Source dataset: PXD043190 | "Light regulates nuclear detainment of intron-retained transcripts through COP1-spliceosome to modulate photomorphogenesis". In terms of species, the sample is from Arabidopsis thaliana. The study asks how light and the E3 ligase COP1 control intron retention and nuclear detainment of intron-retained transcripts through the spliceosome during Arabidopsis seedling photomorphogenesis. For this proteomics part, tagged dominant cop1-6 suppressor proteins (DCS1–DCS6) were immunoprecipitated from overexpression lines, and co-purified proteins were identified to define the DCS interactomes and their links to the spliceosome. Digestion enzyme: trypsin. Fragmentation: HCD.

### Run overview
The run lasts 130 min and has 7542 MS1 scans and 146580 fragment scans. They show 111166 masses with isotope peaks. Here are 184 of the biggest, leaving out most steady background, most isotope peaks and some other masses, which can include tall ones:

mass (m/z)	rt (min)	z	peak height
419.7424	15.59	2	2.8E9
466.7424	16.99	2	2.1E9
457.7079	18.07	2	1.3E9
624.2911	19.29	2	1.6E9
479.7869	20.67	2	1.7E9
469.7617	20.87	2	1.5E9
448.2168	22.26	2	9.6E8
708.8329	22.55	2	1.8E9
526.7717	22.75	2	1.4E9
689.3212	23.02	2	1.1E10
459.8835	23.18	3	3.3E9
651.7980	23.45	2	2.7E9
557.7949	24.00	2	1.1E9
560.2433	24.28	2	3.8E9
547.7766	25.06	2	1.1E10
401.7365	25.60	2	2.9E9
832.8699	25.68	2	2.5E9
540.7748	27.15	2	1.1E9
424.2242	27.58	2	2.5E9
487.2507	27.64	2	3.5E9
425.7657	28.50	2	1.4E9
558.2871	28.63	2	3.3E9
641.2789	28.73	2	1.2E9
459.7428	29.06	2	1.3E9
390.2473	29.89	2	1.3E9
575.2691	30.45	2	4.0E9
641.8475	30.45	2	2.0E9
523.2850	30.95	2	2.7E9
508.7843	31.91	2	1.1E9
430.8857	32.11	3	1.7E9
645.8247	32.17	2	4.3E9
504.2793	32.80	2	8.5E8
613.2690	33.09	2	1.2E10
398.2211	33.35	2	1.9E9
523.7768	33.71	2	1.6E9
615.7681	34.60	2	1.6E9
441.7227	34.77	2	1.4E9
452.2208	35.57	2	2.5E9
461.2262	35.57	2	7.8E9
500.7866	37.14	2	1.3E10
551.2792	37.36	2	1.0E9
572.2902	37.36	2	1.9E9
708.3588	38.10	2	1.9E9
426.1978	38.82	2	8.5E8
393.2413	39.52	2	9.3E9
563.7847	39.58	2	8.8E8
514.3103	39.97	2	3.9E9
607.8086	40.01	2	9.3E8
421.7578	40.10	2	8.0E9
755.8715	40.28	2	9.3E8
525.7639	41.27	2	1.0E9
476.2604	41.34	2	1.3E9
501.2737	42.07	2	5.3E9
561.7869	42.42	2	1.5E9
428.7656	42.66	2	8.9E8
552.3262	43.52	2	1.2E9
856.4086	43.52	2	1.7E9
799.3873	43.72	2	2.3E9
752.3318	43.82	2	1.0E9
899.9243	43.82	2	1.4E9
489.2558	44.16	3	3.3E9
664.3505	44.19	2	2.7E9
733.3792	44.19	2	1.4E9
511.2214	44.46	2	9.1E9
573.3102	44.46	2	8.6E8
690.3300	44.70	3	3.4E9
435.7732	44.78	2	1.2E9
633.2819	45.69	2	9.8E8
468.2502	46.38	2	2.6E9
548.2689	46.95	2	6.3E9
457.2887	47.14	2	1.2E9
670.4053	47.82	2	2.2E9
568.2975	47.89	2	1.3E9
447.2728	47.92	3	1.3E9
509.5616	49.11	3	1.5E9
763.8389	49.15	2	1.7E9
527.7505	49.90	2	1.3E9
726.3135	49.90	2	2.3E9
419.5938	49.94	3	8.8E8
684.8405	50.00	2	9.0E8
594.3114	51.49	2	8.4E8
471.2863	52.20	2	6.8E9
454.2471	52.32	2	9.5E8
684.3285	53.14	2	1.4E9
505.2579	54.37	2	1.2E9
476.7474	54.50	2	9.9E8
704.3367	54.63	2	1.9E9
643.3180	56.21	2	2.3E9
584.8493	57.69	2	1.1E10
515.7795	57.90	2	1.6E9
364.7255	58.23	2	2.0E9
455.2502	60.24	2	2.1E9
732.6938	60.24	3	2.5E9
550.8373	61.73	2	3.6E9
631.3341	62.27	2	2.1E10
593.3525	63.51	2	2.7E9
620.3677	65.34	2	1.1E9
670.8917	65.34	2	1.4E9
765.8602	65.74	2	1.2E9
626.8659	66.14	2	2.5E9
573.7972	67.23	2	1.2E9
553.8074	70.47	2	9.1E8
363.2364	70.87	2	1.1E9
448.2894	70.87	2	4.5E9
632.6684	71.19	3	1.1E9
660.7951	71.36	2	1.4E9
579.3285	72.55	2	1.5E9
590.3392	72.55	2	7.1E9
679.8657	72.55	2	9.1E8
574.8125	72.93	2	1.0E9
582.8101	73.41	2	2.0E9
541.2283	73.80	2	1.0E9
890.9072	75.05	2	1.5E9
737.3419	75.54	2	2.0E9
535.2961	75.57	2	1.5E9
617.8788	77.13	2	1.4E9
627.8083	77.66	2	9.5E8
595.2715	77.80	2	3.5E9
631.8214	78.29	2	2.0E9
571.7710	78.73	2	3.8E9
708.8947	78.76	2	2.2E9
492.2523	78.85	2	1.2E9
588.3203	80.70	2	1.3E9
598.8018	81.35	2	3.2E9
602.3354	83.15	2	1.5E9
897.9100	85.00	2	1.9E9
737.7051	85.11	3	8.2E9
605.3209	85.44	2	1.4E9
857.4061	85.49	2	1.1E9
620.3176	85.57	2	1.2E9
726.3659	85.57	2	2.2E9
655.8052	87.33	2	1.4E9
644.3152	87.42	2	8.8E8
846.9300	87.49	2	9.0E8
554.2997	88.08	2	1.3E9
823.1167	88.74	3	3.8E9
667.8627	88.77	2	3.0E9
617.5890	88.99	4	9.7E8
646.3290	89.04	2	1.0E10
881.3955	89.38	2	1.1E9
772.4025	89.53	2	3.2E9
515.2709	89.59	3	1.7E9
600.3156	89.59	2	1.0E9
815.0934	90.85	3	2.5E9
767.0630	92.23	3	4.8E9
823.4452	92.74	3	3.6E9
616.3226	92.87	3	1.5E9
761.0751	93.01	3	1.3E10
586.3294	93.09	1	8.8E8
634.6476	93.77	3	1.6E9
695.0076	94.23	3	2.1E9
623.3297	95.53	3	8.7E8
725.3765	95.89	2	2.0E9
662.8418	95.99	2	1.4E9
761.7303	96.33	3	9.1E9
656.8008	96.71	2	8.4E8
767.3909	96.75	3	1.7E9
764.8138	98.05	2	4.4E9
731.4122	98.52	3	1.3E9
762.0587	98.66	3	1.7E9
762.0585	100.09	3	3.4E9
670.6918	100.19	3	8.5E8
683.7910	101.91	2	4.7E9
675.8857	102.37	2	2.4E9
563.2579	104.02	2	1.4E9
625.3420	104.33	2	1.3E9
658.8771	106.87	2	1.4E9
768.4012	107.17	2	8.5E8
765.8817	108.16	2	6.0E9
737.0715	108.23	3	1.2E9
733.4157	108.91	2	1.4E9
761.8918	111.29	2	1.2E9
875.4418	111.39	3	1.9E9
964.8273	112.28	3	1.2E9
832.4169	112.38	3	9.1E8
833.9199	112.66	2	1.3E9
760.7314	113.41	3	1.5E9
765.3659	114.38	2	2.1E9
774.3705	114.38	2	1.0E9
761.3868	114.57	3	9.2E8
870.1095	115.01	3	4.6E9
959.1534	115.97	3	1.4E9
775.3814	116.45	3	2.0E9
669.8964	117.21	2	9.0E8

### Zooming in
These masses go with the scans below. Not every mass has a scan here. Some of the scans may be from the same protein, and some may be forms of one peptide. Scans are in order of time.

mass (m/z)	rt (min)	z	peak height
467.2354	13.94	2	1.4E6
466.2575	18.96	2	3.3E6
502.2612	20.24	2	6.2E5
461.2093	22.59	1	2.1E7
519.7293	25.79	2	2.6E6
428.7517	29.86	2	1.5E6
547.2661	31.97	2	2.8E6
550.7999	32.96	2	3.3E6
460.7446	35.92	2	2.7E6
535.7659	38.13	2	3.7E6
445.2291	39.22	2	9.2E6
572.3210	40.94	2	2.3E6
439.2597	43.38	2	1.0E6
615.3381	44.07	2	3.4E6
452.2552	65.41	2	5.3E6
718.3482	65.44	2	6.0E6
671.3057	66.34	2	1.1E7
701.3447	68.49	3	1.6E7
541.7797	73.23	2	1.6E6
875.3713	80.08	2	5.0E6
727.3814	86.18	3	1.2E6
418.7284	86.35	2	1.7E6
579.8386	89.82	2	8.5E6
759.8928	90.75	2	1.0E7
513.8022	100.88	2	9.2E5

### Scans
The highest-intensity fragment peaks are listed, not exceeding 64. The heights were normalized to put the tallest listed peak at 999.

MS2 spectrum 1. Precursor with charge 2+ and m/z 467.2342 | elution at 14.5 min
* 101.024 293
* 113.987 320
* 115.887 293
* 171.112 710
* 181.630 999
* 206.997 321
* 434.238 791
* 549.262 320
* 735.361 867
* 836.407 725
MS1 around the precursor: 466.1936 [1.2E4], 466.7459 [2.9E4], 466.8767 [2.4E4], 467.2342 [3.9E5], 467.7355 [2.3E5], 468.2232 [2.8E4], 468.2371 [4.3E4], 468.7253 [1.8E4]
Fragment ions:
ion	m/z
y4	434.238
y5 +D	549.262
y7 +SV	735.361
y8 +T	836.407
a2	171.112
What it could be:
  PTSVDGTTR (firm)
From: Phosphoglucan phosphatase DSP4, chloroplastic (DSP4, Q9FEB5)

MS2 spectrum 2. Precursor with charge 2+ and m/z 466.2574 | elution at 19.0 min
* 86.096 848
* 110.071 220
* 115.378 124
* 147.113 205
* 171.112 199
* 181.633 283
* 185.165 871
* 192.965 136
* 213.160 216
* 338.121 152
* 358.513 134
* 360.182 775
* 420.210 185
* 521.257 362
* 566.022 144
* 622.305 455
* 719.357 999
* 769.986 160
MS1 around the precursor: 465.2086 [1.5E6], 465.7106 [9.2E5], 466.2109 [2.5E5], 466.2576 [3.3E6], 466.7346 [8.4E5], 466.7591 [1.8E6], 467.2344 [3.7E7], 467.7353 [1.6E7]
Fragment ions:
ion	m/z
y1 +K	147.113
y4 +SGE	420.210
y5 +T	521.257
y6 +T	622.305
y7 +P	719.357
y7 2+	360.182
b2 +VI	213.160
a2	185.165
imm. L/I	86.096
What it could be:
  VIPTTSGEK (firm)
From: Photosystem I assembly protein Ycf3 (ycf3, P61843)

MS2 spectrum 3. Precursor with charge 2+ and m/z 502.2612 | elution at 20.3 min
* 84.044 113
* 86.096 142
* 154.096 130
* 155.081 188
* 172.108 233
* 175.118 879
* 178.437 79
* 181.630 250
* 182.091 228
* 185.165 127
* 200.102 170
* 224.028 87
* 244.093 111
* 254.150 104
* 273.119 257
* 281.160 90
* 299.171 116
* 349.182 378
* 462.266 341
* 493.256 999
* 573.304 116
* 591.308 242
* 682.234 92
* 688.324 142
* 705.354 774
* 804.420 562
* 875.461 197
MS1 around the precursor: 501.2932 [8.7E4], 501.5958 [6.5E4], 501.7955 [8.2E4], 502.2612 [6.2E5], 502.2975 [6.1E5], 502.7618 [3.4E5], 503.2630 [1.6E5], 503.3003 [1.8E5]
Fragment ions:
ion	m/z
y1 +R	175.118
y3 +SS	349.182
y4 +I	462.266
y5 +E	591.308
y6 +N	705.354
y7 +V	804.420
y8 +A	875.461
b2 +QA	200.102
b3 +V	299.171
y5-H2O	573.304
y6-NH3	688.324
b2-H2O	182.091
b3-H2O	281.160
a2	172.108
parent-H2O 2+	493.256
int(NE)	244.093
imm. E-H2O	84.044
imm. L/I	86.096
What it could be:
  QAVNEISSR (firm)
From: AT3G11560 protein (At3g11560, Q8H0W4)

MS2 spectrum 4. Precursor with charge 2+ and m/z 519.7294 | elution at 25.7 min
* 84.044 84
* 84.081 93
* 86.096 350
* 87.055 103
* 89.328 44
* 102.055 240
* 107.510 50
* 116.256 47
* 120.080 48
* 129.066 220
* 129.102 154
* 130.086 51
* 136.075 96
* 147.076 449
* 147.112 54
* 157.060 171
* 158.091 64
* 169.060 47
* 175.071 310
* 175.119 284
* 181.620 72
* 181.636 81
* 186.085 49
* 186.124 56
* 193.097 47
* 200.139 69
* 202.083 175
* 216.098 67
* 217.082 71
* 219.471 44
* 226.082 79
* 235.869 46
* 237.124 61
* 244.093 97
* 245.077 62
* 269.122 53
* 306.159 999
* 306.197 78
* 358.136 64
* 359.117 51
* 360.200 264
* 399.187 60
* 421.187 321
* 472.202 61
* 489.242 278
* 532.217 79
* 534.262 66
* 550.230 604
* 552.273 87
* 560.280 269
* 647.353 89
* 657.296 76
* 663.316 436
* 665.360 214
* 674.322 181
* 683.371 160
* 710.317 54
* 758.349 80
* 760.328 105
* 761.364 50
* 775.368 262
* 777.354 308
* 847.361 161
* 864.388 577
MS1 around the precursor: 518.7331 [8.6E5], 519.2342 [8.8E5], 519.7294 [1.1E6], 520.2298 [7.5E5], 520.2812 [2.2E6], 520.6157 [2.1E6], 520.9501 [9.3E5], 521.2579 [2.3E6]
Fragment ions:
ion	m/z
y1 +R	175.119
y2 +M	306.159
y3 +D	421.187
y4 +E	550.230
y5 +L	663.316
y6 +N	777.354
y7 +S	864.388
b2 +SS	175.071
y1-NH3	158.091
y4-H2O	532.217
y6-NH3	760.328
y7-NH3	847.361
b2-H2O	157.060
b3-H2O	244.093
b4-H2O	358.136
b4-NH3	359.117
b5-NH3	472.202
a2	147.076
int(SN)	202.083
int(ED-CO)	217.082
int(ED)	245.077
imm. E-H2O	84.044
imm. L/I	86.096
imm. N	87.055
imm. E	102.055
What it could be:
  SSSNLEDMR (firm)
From: AT3G11560 protein (At3g11560, Q8H0W4)

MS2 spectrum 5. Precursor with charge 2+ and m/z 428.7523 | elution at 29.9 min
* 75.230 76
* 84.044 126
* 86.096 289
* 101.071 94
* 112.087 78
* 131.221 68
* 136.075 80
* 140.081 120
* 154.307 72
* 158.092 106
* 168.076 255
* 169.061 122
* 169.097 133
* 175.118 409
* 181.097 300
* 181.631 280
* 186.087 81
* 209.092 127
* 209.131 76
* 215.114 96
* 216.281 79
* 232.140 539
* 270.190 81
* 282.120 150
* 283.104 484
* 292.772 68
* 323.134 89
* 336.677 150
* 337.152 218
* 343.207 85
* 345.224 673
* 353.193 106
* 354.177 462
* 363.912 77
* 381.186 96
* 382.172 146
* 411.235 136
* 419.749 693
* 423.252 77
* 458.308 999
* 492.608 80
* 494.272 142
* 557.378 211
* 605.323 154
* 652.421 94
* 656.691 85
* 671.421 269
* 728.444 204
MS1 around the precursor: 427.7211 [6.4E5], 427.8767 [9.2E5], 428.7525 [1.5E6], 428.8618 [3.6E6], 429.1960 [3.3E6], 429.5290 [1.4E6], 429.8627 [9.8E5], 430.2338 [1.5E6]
Fragment ions:
ion	m/z
y1 +R	175.118
y2 +G	232.140
y3 +I	345.224
y4 +L	458.308
y5 +V	557.378
y6 +N	671.421
y7 +G	728.444
b2 +QG	186.087
y2-NH3	215.114
b2-H2O	168.076
b2-NH3	169.061
b3-H2O	282.120
b3-NH3	283.104
b4-H2O	381.186
b4-NH3	382.172
b5-H2O	494.272
a1	101.071
a2	158.092
parent-H2O 2+	419.749
imm. Q-NH3	84.044
imm. L/I	86.096
imm. R-NH3	112.087
What it could be:
  QGNVLIGR (firm)
From: Monooxygenase 1 (MO1, O81815)

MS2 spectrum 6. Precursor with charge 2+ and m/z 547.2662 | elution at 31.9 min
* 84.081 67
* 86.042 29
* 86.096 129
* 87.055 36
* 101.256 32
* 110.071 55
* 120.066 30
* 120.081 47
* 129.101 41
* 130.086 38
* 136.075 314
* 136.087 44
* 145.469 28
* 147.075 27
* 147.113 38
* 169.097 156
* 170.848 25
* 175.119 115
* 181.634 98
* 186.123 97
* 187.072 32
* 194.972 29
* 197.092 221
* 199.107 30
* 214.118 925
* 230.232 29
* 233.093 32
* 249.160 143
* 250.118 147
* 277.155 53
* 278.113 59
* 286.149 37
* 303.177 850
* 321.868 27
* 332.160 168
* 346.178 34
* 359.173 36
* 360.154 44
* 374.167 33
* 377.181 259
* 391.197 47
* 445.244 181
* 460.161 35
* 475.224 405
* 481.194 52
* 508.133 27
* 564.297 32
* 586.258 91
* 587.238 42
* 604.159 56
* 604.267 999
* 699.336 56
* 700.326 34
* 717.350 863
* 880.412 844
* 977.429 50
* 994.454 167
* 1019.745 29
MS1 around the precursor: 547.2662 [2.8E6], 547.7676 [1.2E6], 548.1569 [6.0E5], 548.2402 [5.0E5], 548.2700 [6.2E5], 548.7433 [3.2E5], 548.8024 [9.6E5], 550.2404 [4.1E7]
Fragment ions:
ion	m/z
y1 +R	175.119
y2 +Q	303.177
y4 +GD	475.224
y5 +E	604.267
y6 +L	717.350
y7 +Y	880.412
y8 +N	994.454
b2 +VN	214.118
b3 +Y	377.181
y2-NH3	286.149
y5-H2O	586.258
y5-NH3	587.238
y6-H2O	699.336
y6-NH3	700.326
y8-NH3	977.429
b2-NH3	197.092
b3-NH3	360.154
a2	186.123
int(EG)	187.072
int(YL-CO)	249.160
int(NY-CO)	250.118
int(YL)	277.155
int(NY)	278.113
int(NYL)	391.197
imm. L/I	86.096
imm. N	87.055
imm. Y	136.075
What it could be:
  VNYLEGDQR (firm)
From: AT3G11560 protein (At3g11560, Q8H0W4)

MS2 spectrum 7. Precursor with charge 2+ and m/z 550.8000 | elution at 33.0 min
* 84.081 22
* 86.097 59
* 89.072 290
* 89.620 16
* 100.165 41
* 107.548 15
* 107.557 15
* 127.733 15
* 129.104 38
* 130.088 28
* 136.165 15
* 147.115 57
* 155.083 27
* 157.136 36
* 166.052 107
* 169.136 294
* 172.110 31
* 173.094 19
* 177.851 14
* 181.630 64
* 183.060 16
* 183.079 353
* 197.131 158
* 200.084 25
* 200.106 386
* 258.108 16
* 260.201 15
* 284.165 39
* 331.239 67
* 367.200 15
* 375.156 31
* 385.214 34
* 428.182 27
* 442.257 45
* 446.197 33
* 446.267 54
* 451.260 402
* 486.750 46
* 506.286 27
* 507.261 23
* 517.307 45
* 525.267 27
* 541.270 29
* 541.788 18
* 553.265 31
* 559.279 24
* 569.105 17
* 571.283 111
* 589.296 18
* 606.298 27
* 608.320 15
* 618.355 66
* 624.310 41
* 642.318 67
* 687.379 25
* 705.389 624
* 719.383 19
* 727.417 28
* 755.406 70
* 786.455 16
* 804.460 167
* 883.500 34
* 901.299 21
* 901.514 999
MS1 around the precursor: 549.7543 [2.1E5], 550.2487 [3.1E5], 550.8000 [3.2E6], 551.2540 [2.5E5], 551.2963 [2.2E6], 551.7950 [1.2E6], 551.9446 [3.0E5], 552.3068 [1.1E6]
Fragment ions:
ion	m/z
y1 +K	147.115
y2 +L	260.201
y3 +A	331.239
y4 +D	446.267
y5 +A	517.307
y6 +T	618.355
y7 +S	705.389
y8 +V	804.460
y9 +P	901.514
y9 2+	451.260
b2 +AQ	200.106
y1-H2O	129.104
y1-NH3	130.088
y7-H2O	687.379
y8-H2O	786.455
y9-H2O	883.500
y9-H2O 2+	442.257
y10-H2O 2+	506.286
b2-NH3	183.079
a2	172.110
int(TA-H2O)	155.083
int(PV-CO)	169.136
int(TA)	173.094
int(PV)	197.131
int(PVS)	284.165
int(STAD)	375.156
int(PVST)	385.214
int(PVSTAD)	571.283
imm. K-NH3	84.081
imm. L/I	86.097
What it could be:
  AQPVSTADALK (firm)
From: Monothiol glutaredoxin-S17 (GRXS17, Q9ZPH2)

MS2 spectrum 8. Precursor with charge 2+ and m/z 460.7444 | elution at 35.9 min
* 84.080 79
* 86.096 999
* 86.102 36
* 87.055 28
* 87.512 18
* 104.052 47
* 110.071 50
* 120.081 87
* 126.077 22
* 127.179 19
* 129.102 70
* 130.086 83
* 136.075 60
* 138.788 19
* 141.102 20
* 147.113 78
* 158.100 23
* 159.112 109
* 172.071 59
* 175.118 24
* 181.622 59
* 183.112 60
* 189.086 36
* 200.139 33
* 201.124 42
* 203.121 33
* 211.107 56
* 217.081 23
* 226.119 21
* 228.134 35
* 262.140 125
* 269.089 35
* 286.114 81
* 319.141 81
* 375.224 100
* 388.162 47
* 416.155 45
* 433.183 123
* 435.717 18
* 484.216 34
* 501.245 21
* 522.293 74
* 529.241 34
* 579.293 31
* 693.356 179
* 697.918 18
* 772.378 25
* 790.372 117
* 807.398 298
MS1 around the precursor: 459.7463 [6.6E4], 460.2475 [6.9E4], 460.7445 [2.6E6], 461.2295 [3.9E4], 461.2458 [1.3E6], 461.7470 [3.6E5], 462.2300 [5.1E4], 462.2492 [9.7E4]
Fragment ions:
ion	m/z
y1 +K	147.113
y2 +D	262.140
y3 +I	375.224
y4 +F	522.293
y6 +GN	693.356
y7 +N	807.398
b2 +IN	228.134
y1-H2O	129.102
y1-NH3	130.086
y7-NH3	790.372
b2-NH3	211.107
b5-NH3	529.241
a2	200.139
int(NG)	172.071
int(NGN)	286.114
int(GNF)	319.141
int(NGNF)	433.183
imm. K-NH3	84.080
imm. L/I	86.096
imm. N	87.055
imm. F	120.081
What it could be:
  INGNFIDK (firm)
From: Photosystem I assembly protein Ycf3 (ycf3, P61843)

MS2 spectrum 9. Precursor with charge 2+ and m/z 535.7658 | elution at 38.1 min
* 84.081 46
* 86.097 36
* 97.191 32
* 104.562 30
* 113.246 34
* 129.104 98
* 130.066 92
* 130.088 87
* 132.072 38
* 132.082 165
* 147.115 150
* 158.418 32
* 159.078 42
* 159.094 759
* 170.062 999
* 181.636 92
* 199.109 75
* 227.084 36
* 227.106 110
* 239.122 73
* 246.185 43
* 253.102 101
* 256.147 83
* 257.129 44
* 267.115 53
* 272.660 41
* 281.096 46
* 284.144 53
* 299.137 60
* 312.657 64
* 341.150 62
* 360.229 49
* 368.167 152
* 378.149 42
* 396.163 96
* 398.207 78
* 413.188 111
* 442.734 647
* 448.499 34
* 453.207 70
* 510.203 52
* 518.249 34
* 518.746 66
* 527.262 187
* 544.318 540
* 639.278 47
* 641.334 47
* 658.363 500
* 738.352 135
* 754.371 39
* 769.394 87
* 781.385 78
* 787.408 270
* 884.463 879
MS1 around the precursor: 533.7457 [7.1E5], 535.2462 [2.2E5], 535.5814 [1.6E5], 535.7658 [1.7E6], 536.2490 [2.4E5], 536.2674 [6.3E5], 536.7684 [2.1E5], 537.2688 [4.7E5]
Fragment ions:
ion	m/z
y1 +K	147.115
y2 +V	246.185
y3 +N	360.229
y5 +PS	544.318
y5 2+	272.660
y6 +N	658.363
y7 +E	787.408
y8 +P	884.463
y8 2+	442.734
b2 +WP	284.144
b3 +E	413.188
y1-H2O	129.104
y1-NH3	130.088
y6-NH3	641.334
y7-H2O	769.394
b4-NH3	510.203
a2	256.147
parent-NH3 2+	527.262
int(PE-CO)	199.109
int(PE)	227.106
int(NPS)	299.137
int(PEN)	341.150
int(PSNV)	398.207
imm. K-NH3	84.081
imm. W	159.094
What it could be:
  WPENPSNVK (firm)
From: AT3G11560 protein (At3g11560, Q8H0W4)

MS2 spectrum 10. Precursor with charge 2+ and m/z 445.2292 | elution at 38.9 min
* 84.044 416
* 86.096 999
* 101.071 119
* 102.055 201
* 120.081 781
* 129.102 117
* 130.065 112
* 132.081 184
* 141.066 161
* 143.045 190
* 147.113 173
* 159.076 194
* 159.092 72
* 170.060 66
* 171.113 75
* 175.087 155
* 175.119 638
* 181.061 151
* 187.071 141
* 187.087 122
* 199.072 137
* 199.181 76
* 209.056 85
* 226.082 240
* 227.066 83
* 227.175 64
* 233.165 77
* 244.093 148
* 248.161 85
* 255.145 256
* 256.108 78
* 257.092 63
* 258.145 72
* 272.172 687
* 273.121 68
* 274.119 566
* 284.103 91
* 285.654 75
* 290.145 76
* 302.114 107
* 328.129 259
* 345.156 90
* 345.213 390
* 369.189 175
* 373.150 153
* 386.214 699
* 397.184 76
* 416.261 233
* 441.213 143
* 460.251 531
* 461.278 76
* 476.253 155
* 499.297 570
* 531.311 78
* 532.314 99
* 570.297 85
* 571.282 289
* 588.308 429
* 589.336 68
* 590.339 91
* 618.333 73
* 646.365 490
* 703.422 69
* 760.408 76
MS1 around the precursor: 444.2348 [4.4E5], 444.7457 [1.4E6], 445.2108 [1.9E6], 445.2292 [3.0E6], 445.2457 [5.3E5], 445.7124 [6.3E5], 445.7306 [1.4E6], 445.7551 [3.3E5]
Fragment ions:
ion	m/z
y1 +R	175.119
y2 +P	272.172
y3 +N	386.214
y4 +L	499.297
y5 +F	646.365
y6 +N	760.408
b2 +EN	244.093
y2-NH3	255.145
y3-NH3	369.189
b2-H2O	226.082
b2-NH3	227.066
b3-H2O	373.150
a1	102.055
imm. E-H2O	84.044
imm. L/I	86.096
imm. F	120.081
What it could be:
  ENFLNPR (firm)
From: MATH domain-containing protein (At3g20370, A0A384KW99)

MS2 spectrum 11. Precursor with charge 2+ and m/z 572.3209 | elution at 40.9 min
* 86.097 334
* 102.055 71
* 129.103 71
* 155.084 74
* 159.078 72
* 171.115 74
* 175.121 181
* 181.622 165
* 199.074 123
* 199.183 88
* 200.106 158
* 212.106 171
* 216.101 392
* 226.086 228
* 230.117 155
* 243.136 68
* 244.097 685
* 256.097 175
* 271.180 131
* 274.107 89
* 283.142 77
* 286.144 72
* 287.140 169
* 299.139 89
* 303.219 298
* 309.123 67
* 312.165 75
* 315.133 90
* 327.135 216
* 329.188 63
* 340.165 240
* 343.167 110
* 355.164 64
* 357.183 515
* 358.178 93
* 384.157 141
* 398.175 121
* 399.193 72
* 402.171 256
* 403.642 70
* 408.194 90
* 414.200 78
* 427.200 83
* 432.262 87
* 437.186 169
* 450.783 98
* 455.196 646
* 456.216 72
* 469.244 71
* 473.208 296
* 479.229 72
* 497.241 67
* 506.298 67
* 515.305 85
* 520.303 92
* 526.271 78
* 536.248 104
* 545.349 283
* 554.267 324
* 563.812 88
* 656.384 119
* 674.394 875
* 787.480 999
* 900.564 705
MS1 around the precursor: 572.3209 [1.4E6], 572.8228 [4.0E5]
Fragment ions:
ion	m/z
y1 +R	175.121
y2 +K	303.219
y3 +E	432.262
y4 +L	545.349
y5 +E	674.394
y6 +I	787.480
y7 +L	900.564
y7 2+	450.783
y8 2+ +E	515.305
b2 +NE	244.097
b3 +L	357.183
y5-H2O	656.384
y8-H2O 2+	506.298
b2-H2O	226.086
a2	216.101
a3	329.188
parent-NH3 2+	563.812
int(EL)	243.136
imm. L/I	86.097
imm. E	102.055
What it could be:
  NELIELEKR (firm)
From: AT3G11560 protein (At3g11560, Q8H0W4)

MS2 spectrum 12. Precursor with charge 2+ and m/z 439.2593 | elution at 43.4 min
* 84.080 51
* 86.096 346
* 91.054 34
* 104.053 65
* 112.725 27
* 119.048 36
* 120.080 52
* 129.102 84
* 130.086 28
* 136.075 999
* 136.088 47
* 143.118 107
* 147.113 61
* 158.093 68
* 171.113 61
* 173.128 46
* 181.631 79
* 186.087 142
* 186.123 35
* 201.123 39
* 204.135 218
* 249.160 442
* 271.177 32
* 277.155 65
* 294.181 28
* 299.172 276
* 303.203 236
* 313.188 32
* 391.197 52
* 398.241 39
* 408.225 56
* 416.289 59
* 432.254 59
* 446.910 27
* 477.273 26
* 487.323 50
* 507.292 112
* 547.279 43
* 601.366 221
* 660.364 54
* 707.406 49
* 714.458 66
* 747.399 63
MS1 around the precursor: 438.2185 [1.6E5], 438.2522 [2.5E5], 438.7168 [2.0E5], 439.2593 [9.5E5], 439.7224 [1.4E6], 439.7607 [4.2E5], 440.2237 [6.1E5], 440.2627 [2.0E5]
Fragment ions:
ion	m/z
y1 +K	147.113
y2 +G	204.135
y3 +V	303.203
y4 +I	416.289
y5 +A	487.323
y6 +N	601.366
y7 +L	714.458
b2 +YL	277.155
b3 +N	391.197
y1-H2O	129.102
y1-NH3	130.086
y2-H2O	186.123
a2	249.160
int(NA-CO)	158.093
int(NA)	186.087
int(LNA)	299.172
int(NAIV)	398.241
imm. K-NH3	84.080
imm. L/I	86.096
imm. Y	136.075
What it could be:
  YLNAIVGK (firm)
From: Gamma-tubulin complex component 3 (GCP3, Q9FG37)

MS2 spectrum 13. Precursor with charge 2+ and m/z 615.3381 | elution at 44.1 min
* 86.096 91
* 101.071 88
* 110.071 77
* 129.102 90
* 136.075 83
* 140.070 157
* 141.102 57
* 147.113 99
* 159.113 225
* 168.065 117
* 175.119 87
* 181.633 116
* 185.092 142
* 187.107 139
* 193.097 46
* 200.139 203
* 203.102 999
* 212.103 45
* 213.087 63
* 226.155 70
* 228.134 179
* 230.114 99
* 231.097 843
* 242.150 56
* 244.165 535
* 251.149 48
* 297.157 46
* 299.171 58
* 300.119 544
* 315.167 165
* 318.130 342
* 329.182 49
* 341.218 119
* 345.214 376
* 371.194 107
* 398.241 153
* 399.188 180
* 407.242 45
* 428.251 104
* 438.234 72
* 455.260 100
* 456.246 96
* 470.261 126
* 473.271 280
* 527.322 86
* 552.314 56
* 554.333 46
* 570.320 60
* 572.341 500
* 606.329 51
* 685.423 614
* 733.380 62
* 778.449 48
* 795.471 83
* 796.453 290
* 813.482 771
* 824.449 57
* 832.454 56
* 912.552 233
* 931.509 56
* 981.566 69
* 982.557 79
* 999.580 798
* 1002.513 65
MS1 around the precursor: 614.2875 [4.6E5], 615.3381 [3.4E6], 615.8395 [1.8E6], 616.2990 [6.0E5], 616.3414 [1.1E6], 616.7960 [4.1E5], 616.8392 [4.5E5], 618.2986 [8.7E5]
Fragment ions:
ion	m/z
y1 +K	147.113
y2 +P	244.165
y3 +T	345.214
y4 +Q	473.271
y5 +V	572.341
y6 +L	685.423
y7 +Q	813.482
y7 2+	407.242
y8 +V	912.552
y9 +S	999.580
b2 +TE	231.097
b3 +S	318.130
y1-H2O	129.102
y2-H2O	226.155
y4-H2O	455.260
y4-NH3	456.246
y5-H2O	554.333
y7-H2O	795.471
y7-NH3	796.453
y7-H2O 2+	398.241
y9-H2O	981.566
y9-NH3	982.557
b2-H2O	213.087
b3-H2O	300.119
b4-H2O	399.188
a2	203.102
parent-H2O 2+	606.329
int(SV-CO)	159.113
int(SV)	187.107
int(VQ-CO)	200.139
int(QT-H2O)	212.103
int(VQ)	228.134
int(QT)	230.114
int(QL)	242.150
int(SVQ-H2O)	297.157
int(SVQ)	315.167
int(VQT)	329.182
int(VQL)	341.218
int(SVQL)	428.251
imm. L/I	86.096
imm. Q	101.071
What it could be:
  TESVQLVQTPK (firm)
From: AT3G11560 protein (At3g11560, Q8H0W4)

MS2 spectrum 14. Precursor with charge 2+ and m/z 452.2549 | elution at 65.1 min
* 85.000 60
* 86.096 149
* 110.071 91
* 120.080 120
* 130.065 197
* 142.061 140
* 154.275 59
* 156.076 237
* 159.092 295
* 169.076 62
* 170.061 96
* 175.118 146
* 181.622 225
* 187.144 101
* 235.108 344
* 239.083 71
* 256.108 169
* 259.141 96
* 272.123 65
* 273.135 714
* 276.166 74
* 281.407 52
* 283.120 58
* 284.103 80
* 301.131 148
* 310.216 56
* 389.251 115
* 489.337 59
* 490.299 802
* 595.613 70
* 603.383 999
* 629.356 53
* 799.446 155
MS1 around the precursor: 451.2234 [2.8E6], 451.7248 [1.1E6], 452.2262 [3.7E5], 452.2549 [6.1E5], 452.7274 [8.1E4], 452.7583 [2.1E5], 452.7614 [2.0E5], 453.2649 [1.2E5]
Fragment ions:
ion	m/z
y1 +R	175.118
y2 +T	276.166
y3 +I	389.251
y4 +T	490.299
y5 +L	603.383
b2 +NW	301.131
y2-NH3	259.141
b2-H2O	283.120
b2-NH3	284.103
a2	273.135
imm. L/I	86.096
imm. W	159.092
What it could be:
  NWLTITR (firm)
From: Photosystem I assembly protein Ycf3 (ycf3, P61843)

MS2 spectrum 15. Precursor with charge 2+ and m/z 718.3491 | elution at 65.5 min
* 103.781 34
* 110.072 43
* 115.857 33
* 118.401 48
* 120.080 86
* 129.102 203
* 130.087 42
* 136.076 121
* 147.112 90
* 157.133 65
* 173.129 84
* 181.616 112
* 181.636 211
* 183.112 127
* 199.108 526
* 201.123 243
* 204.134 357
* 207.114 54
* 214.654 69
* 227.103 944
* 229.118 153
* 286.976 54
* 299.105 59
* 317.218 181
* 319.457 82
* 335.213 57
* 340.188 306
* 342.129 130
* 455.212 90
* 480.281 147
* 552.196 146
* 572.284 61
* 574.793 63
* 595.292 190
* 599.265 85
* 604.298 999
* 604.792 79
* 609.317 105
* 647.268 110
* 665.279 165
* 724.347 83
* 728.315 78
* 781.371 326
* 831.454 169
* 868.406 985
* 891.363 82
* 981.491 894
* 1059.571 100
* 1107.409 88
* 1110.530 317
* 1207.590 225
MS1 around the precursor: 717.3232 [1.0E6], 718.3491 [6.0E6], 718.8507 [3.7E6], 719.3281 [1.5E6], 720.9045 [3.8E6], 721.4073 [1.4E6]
Fragment ions:
ion	m/z
y1 +K	147.112
y2 +G	204.134
y3 +I	317.218
y4 +Y	480.281
y5 +E	609.317
y6 +D	724.347
y7 +G	781.371
y8 +S	868.406
y9 +L	981.491
y10 +E	1110.530
y11 +P	1207.590
y11 2+	604.298
b2 +LD	229.118
b4 +PE	455.212
y1-H2O	129.102
y1-NH3	130.087
y11-H2O 2+	595.292
a2	201.123
int(PE-CO)	199.108
int(PE)	227.103
int(PEL)	340.188
int(DPE)	342.129
int(PELSGD)	599.265
imm. Y	136.076
What it could be:
  LDPELSGDEYIGK (firm)
From: AT3G11560 protein (At3g11560, Q8H0W4)

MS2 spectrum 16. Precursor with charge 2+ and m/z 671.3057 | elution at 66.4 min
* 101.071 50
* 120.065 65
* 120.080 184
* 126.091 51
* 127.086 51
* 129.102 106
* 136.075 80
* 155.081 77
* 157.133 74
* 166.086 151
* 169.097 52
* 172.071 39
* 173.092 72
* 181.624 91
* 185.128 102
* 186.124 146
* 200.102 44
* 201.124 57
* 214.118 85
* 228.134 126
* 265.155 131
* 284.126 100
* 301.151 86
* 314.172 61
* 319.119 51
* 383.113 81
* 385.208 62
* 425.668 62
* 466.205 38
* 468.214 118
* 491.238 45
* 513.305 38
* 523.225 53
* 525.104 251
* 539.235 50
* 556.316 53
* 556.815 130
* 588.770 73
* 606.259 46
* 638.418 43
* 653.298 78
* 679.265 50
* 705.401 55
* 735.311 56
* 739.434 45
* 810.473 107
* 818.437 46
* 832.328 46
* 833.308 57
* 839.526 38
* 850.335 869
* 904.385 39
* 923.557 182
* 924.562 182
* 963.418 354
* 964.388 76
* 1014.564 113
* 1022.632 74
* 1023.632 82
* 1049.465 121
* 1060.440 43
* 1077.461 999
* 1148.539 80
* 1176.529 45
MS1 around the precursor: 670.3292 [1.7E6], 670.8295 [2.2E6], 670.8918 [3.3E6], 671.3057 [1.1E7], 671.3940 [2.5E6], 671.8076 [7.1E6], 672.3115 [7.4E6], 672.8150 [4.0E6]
Fragment ions:
ion	m/z
y1 +F	166.086
y2 +V	265.155
b2 +GN	172.071
b4 +YR	491.238
b5 +D	606.259
b6 +E	735.311
b7 +D	850.335
b7 2+	425.668
b8 +I	963.418
b9 +N	1077.461
b9 2+	539.235
b10 +V	1176.529
b10 2+	588.770
b7-H2O	832.328
b7-NH3	833.308
b9-NH3	1060.440
a9	1049.465
a10	1148.539
int(NV-CO)	186.124
int(NV)	214.118
int(IN)	228.134
imm. F	120.080
imm. Y	136.075
What it could be:
  GNYRDEDINVF (firm)
From: AT3G11560 protein (At3g11560, Q8H0W4)

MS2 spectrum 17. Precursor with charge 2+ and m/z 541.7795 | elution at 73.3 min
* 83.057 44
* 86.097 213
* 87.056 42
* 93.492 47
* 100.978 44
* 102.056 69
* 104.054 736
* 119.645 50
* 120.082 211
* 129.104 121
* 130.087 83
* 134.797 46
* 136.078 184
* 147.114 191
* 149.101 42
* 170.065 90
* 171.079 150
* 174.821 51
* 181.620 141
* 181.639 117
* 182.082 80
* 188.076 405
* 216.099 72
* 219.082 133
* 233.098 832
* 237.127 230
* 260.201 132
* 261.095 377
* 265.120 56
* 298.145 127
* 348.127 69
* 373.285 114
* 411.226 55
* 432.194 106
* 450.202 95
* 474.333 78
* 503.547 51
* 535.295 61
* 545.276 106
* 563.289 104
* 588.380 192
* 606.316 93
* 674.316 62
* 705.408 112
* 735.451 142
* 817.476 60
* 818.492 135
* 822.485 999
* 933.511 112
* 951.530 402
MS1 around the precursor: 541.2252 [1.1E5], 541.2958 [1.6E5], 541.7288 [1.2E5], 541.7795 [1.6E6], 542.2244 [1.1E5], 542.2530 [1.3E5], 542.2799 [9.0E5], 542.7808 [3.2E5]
Fragment ions:
ion	m/z
y1 +K	147.114
y2 +L	260.201
y3 +L	373.285
y4 +T	474.333
y5 +N	588.380
y6 +F	735.451
y7 +S	822.485
y8 +E	951.530
b2 +ME	261.095
b3 +S	348.127
y1-H2O	129.104
y1-NH3	130.087
y8-H2O	933.511
a2	233.098
int(SFNT)	450.202
imm. L/I	86.097
imm. N	87.056
imm. E	102.056
imm. M	104.054
imm. F	120.082
What it could be:
  MESFNTLLK (firm)
From: MATH domain-containing protein (At3g20370, A0A384KW99)

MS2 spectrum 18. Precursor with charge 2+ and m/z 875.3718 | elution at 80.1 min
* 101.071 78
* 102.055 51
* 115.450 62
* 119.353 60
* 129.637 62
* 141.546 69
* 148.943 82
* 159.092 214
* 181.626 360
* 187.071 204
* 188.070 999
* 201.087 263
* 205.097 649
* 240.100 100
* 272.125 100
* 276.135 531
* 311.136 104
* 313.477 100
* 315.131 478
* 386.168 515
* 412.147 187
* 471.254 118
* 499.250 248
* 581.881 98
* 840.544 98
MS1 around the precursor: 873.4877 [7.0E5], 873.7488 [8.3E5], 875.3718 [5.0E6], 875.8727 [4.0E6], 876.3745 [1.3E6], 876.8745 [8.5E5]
Fragment ions:
ion	m/z
y1 +W	205.097
y2 +A	276.135
b2 +GE	187.071
b3 +Q	315.131
b4 +A	386.168
b5 +I	499.250
a5	471.254
int(AE)	201.087
int(AEA)	272.125
imm. Q	101.071
imm. E	102.055
imm. W	159.092
What it could be:
  GEQAIQQGDSEMAEAW (good)
From: Photosystem I assembly protein Ycf3 (ycf3, P61843)

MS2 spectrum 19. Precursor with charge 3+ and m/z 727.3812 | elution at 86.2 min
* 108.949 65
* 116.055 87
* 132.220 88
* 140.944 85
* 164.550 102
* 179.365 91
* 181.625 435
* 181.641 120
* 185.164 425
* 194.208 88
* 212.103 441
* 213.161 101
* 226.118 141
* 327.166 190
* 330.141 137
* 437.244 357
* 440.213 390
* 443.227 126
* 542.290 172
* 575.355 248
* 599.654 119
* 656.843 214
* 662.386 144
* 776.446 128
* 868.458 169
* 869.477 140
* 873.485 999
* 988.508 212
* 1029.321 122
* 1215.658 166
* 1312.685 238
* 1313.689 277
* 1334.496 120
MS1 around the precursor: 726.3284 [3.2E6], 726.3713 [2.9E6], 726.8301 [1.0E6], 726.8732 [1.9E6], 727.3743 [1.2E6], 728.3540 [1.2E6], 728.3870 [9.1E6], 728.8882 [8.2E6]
Fragment ions:
ion	m/z
y5	575.355
y6 +S	662.386
y7 +N	776.446
y8 +P	873.485
y8 2+	437.244
y9 +D	988.508
y11 +NL	1215.658
y12 +P	1312.685
y12 2+	656.843
b2 +LV	213.161
b5 +SQN	542.290
b8 +PQT	868.458
a2	185.164
int(NP)	212.103
int(PQ)	226.118
int(PQT)	327.166
int(SQN)	330.141
int(PNLD)	440.213
y12 iso1	1313.689
What it could be:
  LVSQNPQTPNLDPNSPAFLK (good)
From: Gamma-tubulin complex component 3 (GCP3, Q9FG37)

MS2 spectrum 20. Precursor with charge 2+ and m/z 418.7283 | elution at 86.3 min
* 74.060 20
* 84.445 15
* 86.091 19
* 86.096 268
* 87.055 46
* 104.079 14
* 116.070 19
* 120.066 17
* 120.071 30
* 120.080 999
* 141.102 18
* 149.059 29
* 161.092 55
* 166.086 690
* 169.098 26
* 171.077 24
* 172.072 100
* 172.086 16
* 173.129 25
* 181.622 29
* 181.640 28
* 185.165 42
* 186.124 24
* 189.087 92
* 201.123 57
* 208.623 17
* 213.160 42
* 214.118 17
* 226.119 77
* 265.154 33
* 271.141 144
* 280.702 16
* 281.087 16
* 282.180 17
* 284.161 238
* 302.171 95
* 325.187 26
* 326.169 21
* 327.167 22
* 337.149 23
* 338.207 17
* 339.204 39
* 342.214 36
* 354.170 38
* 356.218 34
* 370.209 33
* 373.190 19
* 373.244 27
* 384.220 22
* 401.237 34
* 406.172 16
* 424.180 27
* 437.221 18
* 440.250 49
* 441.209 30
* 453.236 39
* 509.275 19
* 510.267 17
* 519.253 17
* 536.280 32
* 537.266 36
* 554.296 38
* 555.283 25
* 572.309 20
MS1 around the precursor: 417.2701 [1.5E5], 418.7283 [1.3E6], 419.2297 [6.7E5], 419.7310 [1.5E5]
Fragment ions:
ion	m/z
y1 +F	166.086
y2 +V	265.154
b2 +NV	214.118
b3 +G	271.141
b4 +V	370.209
b6 +TT	572.309
b6-H2O	554.296
b6-NH3	555.283
a1	87.055
a2	186.124
a4	342.214
int(VT-CO)	173.129
int(VT)	201.123
int(VTT-H2O)	284.161
int(VTT)	302.171
int(VTTV)	401.237
imm. T	74.060
imm. F	120.080
What it could be:
  NVGVTTVF (good)
From: tRNA-uridine aminocarboxypropyltransferase (AT9943_LOCUS22198, A0A7G2FGA9)

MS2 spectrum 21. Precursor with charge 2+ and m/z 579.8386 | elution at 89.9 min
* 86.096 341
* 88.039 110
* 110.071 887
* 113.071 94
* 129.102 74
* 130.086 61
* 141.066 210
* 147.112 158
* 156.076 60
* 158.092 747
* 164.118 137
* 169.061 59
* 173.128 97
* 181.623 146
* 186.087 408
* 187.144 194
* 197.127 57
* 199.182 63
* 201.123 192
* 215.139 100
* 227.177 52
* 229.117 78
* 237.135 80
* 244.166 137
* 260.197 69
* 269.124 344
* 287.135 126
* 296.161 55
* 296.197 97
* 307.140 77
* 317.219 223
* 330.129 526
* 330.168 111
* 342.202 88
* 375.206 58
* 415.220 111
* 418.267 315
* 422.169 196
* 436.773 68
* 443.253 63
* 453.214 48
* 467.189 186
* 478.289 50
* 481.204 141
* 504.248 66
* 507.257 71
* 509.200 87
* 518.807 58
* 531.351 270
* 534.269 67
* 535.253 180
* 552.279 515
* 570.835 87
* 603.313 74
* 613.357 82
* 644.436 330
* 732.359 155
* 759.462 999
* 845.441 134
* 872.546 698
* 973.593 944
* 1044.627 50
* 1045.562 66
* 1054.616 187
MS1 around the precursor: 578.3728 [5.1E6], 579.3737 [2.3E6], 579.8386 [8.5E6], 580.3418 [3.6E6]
Fragment ions:
ion	m/z
y1 +K	147.112
y2 +L	260.197
y3 +G	317.219
y4 +T	418.267
y5 +L	531.351
y6 +I	644.436
y7 +D	759.462
y8 +I	872.546
y8 2+	436.773
y9 +T	973.593
y10 +A	1044.627
b2 +NA	186.087
b3 +T	287.135
y1-H2O	129.102
y1-NH3	130.086
b2-NH3	169.061
b3-H2O	269.124
a2	158.092
parent-H2O 2+	570.835
int(TI-CO)	187.144
int(TI-H2O)	197.127
int(IL-CO)	199.182
int(ID-CO)	201.123
int(TI)	215.139
int(IL)	227.177
int(ID)	229.117
int(TID)	330.168
int(IDI)	342.202
int(TIDI)	443.253
imm. L/I	86.096
imm. D	88.039
What it could be:
  NATIDILTGLK (firm)
From: Phosphoglucan phosphatase DSP4, chloroplastic (DSP4, Q9FEB5)

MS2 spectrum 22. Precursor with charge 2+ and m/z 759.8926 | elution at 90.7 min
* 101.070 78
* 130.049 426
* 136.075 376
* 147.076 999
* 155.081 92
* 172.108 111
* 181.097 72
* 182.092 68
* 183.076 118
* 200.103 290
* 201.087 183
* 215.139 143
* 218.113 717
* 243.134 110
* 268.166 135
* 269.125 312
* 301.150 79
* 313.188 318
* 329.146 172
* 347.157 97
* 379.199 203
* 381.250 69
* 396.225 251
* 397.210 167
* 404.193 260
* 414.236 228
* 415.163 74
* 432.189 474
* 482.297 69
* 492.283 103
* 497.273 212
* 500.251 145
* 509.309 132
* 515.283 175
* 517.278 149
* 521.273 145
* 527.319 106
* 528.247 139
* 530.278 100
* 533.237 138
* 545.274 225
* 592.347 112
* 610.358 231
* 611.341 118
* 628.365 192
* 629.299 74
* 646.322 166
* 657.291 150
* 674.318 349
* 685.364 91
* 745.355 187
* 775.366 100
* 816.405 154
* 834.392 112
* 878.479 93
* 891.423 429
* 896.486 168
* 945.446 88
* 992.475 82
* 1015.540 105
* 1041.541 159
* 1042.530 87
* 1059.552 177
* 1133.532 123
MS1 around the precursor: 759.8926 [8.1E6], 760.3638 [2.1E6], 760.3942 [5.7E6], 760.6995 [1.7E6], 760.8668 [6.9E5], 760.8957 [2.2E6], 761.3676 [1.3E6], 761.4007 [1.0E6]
Fragment ions:
ion	m/z
y1 +Q	147.076
y2 +A	218.113
y3 +E	347.157
y8	891.423
y9 +T	992.475
b2 +QA	200.103
b3 +I	313.188
b4 +T	414.236
b5 +L	527.319
b6 +T	628.365
b9 +PGN	896.486
b10 +Y	1059.552
y1-NH3	130.049
y2-NH3	201.087
y3-H2O	329.146
b2-H2O	182.092
b2-NH3	183.076
b4-H2O	396.225
b4-NH3	397.210
b5-H2O	509.309
b6-H2O	610.358
b6-NH3	611.341
b9-H2O	878.479
b10-H2O	1041.541
b10-NH3	1042.530
a1	101.070
a2	172.108
int(PG)	155.081
int(IT)	215.139
int(IE)	243.134
int(PGN)	269.125
int(PGNY)	432.189
int(PGNYI)	545.274
int(PGNYIE)	674.318
imm. Y	136.075
What it could be:
  QAITLTPGNYIEAQ (firm)
From: Photosystem I assembly protein Ycf3 (ycf3, P61843)

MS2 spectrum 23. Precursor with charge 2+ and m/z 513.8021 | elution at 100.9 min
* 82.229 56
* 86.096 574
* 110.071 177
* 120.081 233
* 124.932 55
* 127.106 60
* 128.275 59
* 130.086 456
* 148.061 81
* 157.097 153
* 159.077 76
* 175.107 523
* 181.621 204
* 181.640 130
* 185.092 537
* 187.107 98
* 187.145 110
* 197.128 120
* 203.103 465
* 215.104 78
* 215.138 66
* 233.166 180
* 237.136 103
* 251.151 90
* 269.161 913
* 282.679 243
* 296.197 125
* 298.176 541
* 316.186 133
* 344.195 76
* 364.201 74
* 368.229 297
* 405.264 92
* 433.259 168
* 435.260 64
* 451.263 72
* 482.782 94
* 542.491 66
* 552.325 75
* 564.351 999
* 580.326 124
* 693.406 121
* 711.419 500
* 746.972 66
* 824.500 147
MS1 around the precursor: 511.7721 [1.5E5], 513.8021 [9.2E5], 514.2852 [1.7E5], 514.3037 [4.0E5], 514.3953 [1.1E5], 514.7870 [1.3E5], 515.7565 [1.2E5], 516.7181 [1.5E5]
Fragment ions:
ion	m/z
y2 +HL	269.161
y3 +V	368.229
y5 +PV	564.351
y5 2+	282.679
y6 +F	711.419
y7 +L	824.500
b2 +TT	203.103
b3 +L	316.186
y2-H2O	251.151
b2-H2O	185.092
b3-H2O	298.176
a2	175.107
int(TL-CO)	187.145
int(PV)	197.128
int(TL)	215.138
int(VH)	237.136
int(PVV)	296.197
int(FPV)	344.195
int(PVVH)	433.259
imm. L/I	86.096
imm. H	110.071
imm. F	120.081
What it could be:
  TTLFPVVHL (firm)
From: Monooxygenase 1 (MO1, O81815)

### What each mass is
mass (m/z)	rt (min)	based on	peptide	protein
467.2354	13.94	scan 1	PTSVDGTTR	DSP4
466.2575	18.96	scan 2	VIPTTSGEK	ycf3
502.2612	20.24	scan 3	QAVNEISSR	AT3G11560 protein (Q8H0W4)
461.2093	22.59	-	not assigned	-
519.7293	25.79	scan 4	SSSNLEDMR	AT3G11560 protein (Q8H0W4)
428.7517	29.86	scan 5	QGNVLIGR	MO1
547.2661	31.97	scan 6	VNYLEGDQR	AT3G11560 protein (Q8H0W4)
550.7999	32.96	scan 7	AQPVSTADALK	GRXS17
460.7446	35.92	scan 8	INGNFIDK	ycf3
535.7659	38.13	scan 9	WPENPSNVK	AT3G11560 protein (Q8H0W4)
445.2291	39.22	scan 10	ENFLNPR	MATH domain-containing protein (A0A384KW99)
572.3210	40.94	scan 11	NELIELEKR	AT3G11560 protein (Q8H0W4)
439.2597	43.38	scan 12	YLNAIVGK	GCP3
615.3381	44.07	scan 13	TESVQLVQTPK	AT3G11560 protein (Q8H0W4)
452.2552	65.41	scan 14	NWLTITR	ycf3
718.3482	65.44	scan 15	LDPELSGDEYIGK	AT3G11560 protein (Q8H0W4)
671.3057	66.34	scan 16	GNYRDEDINVF	AT3G11560 protein (Q8H0W4)
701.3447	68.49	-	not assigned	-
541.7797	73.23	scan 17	MESFNTLLK	MATH domain-containing protein (A0A384KW99)
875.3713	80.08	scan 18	GEQAIQQGDSEMAEAW	ycf3
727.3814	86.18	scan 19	LVSQNPQTPNLDPNSPAFLK	GCP3
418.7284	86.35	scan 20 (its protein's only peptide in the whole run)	NVGVTTVF	tRNA-uridine aminocarboxypropyltransferase (A0A7G2FGA9) (rests on one peptide)
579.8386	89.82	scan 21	NATIDILTGLK	DSP4
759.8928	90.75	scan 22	QAITLTPGNYIEAQ	ycf3
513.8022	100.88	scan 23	TTLFPVVHL	MO1

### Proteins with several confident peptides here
- Scans 1 and 21: 2 peptides of Phosphoglucan phosphatase DSP4, chloroplastic (DSP4, Q9FEB5). These scans cover residues 243-253 and 341-349 of its 379 residues.
- Scans 2, 8, 14, 18 and 22: 5 peptides of Photosystem I assembly protein Ycf3 (ycf3, P61843). These scans cover residues 6-13, 25-33, 120-135 and 145-165 of its 168 residues.
- Scans 3, 4, 6, 9, 11, 13, 15 and 16: 8 peptides of AT3G11560 protein (At3g11560, Q8H0W4). These scans cover residues 89-97, 167-186, 230-238, 500-508, 661-673, 696-704 and 730-740 of its 872 residues.
- Scans 5 and 23: 2 peptides of Monooxygenase 1 (MO1, O81815). These scans cover residues 130-138 and 197-204 of its 397 residues.
- Scans 10 and 17: 2 peptides of MATH domain-containing protein (At3g20370, A0A384KW99). These scans cover residues 92-100 and 234-240 of its 379 residues.
- Scans 12 and 19: 2 peptides of Gamma-tubulin complex component 3 (GCP3, Q9FG37). These scans cover residues 20-39 and 704-711 of its 838 residues.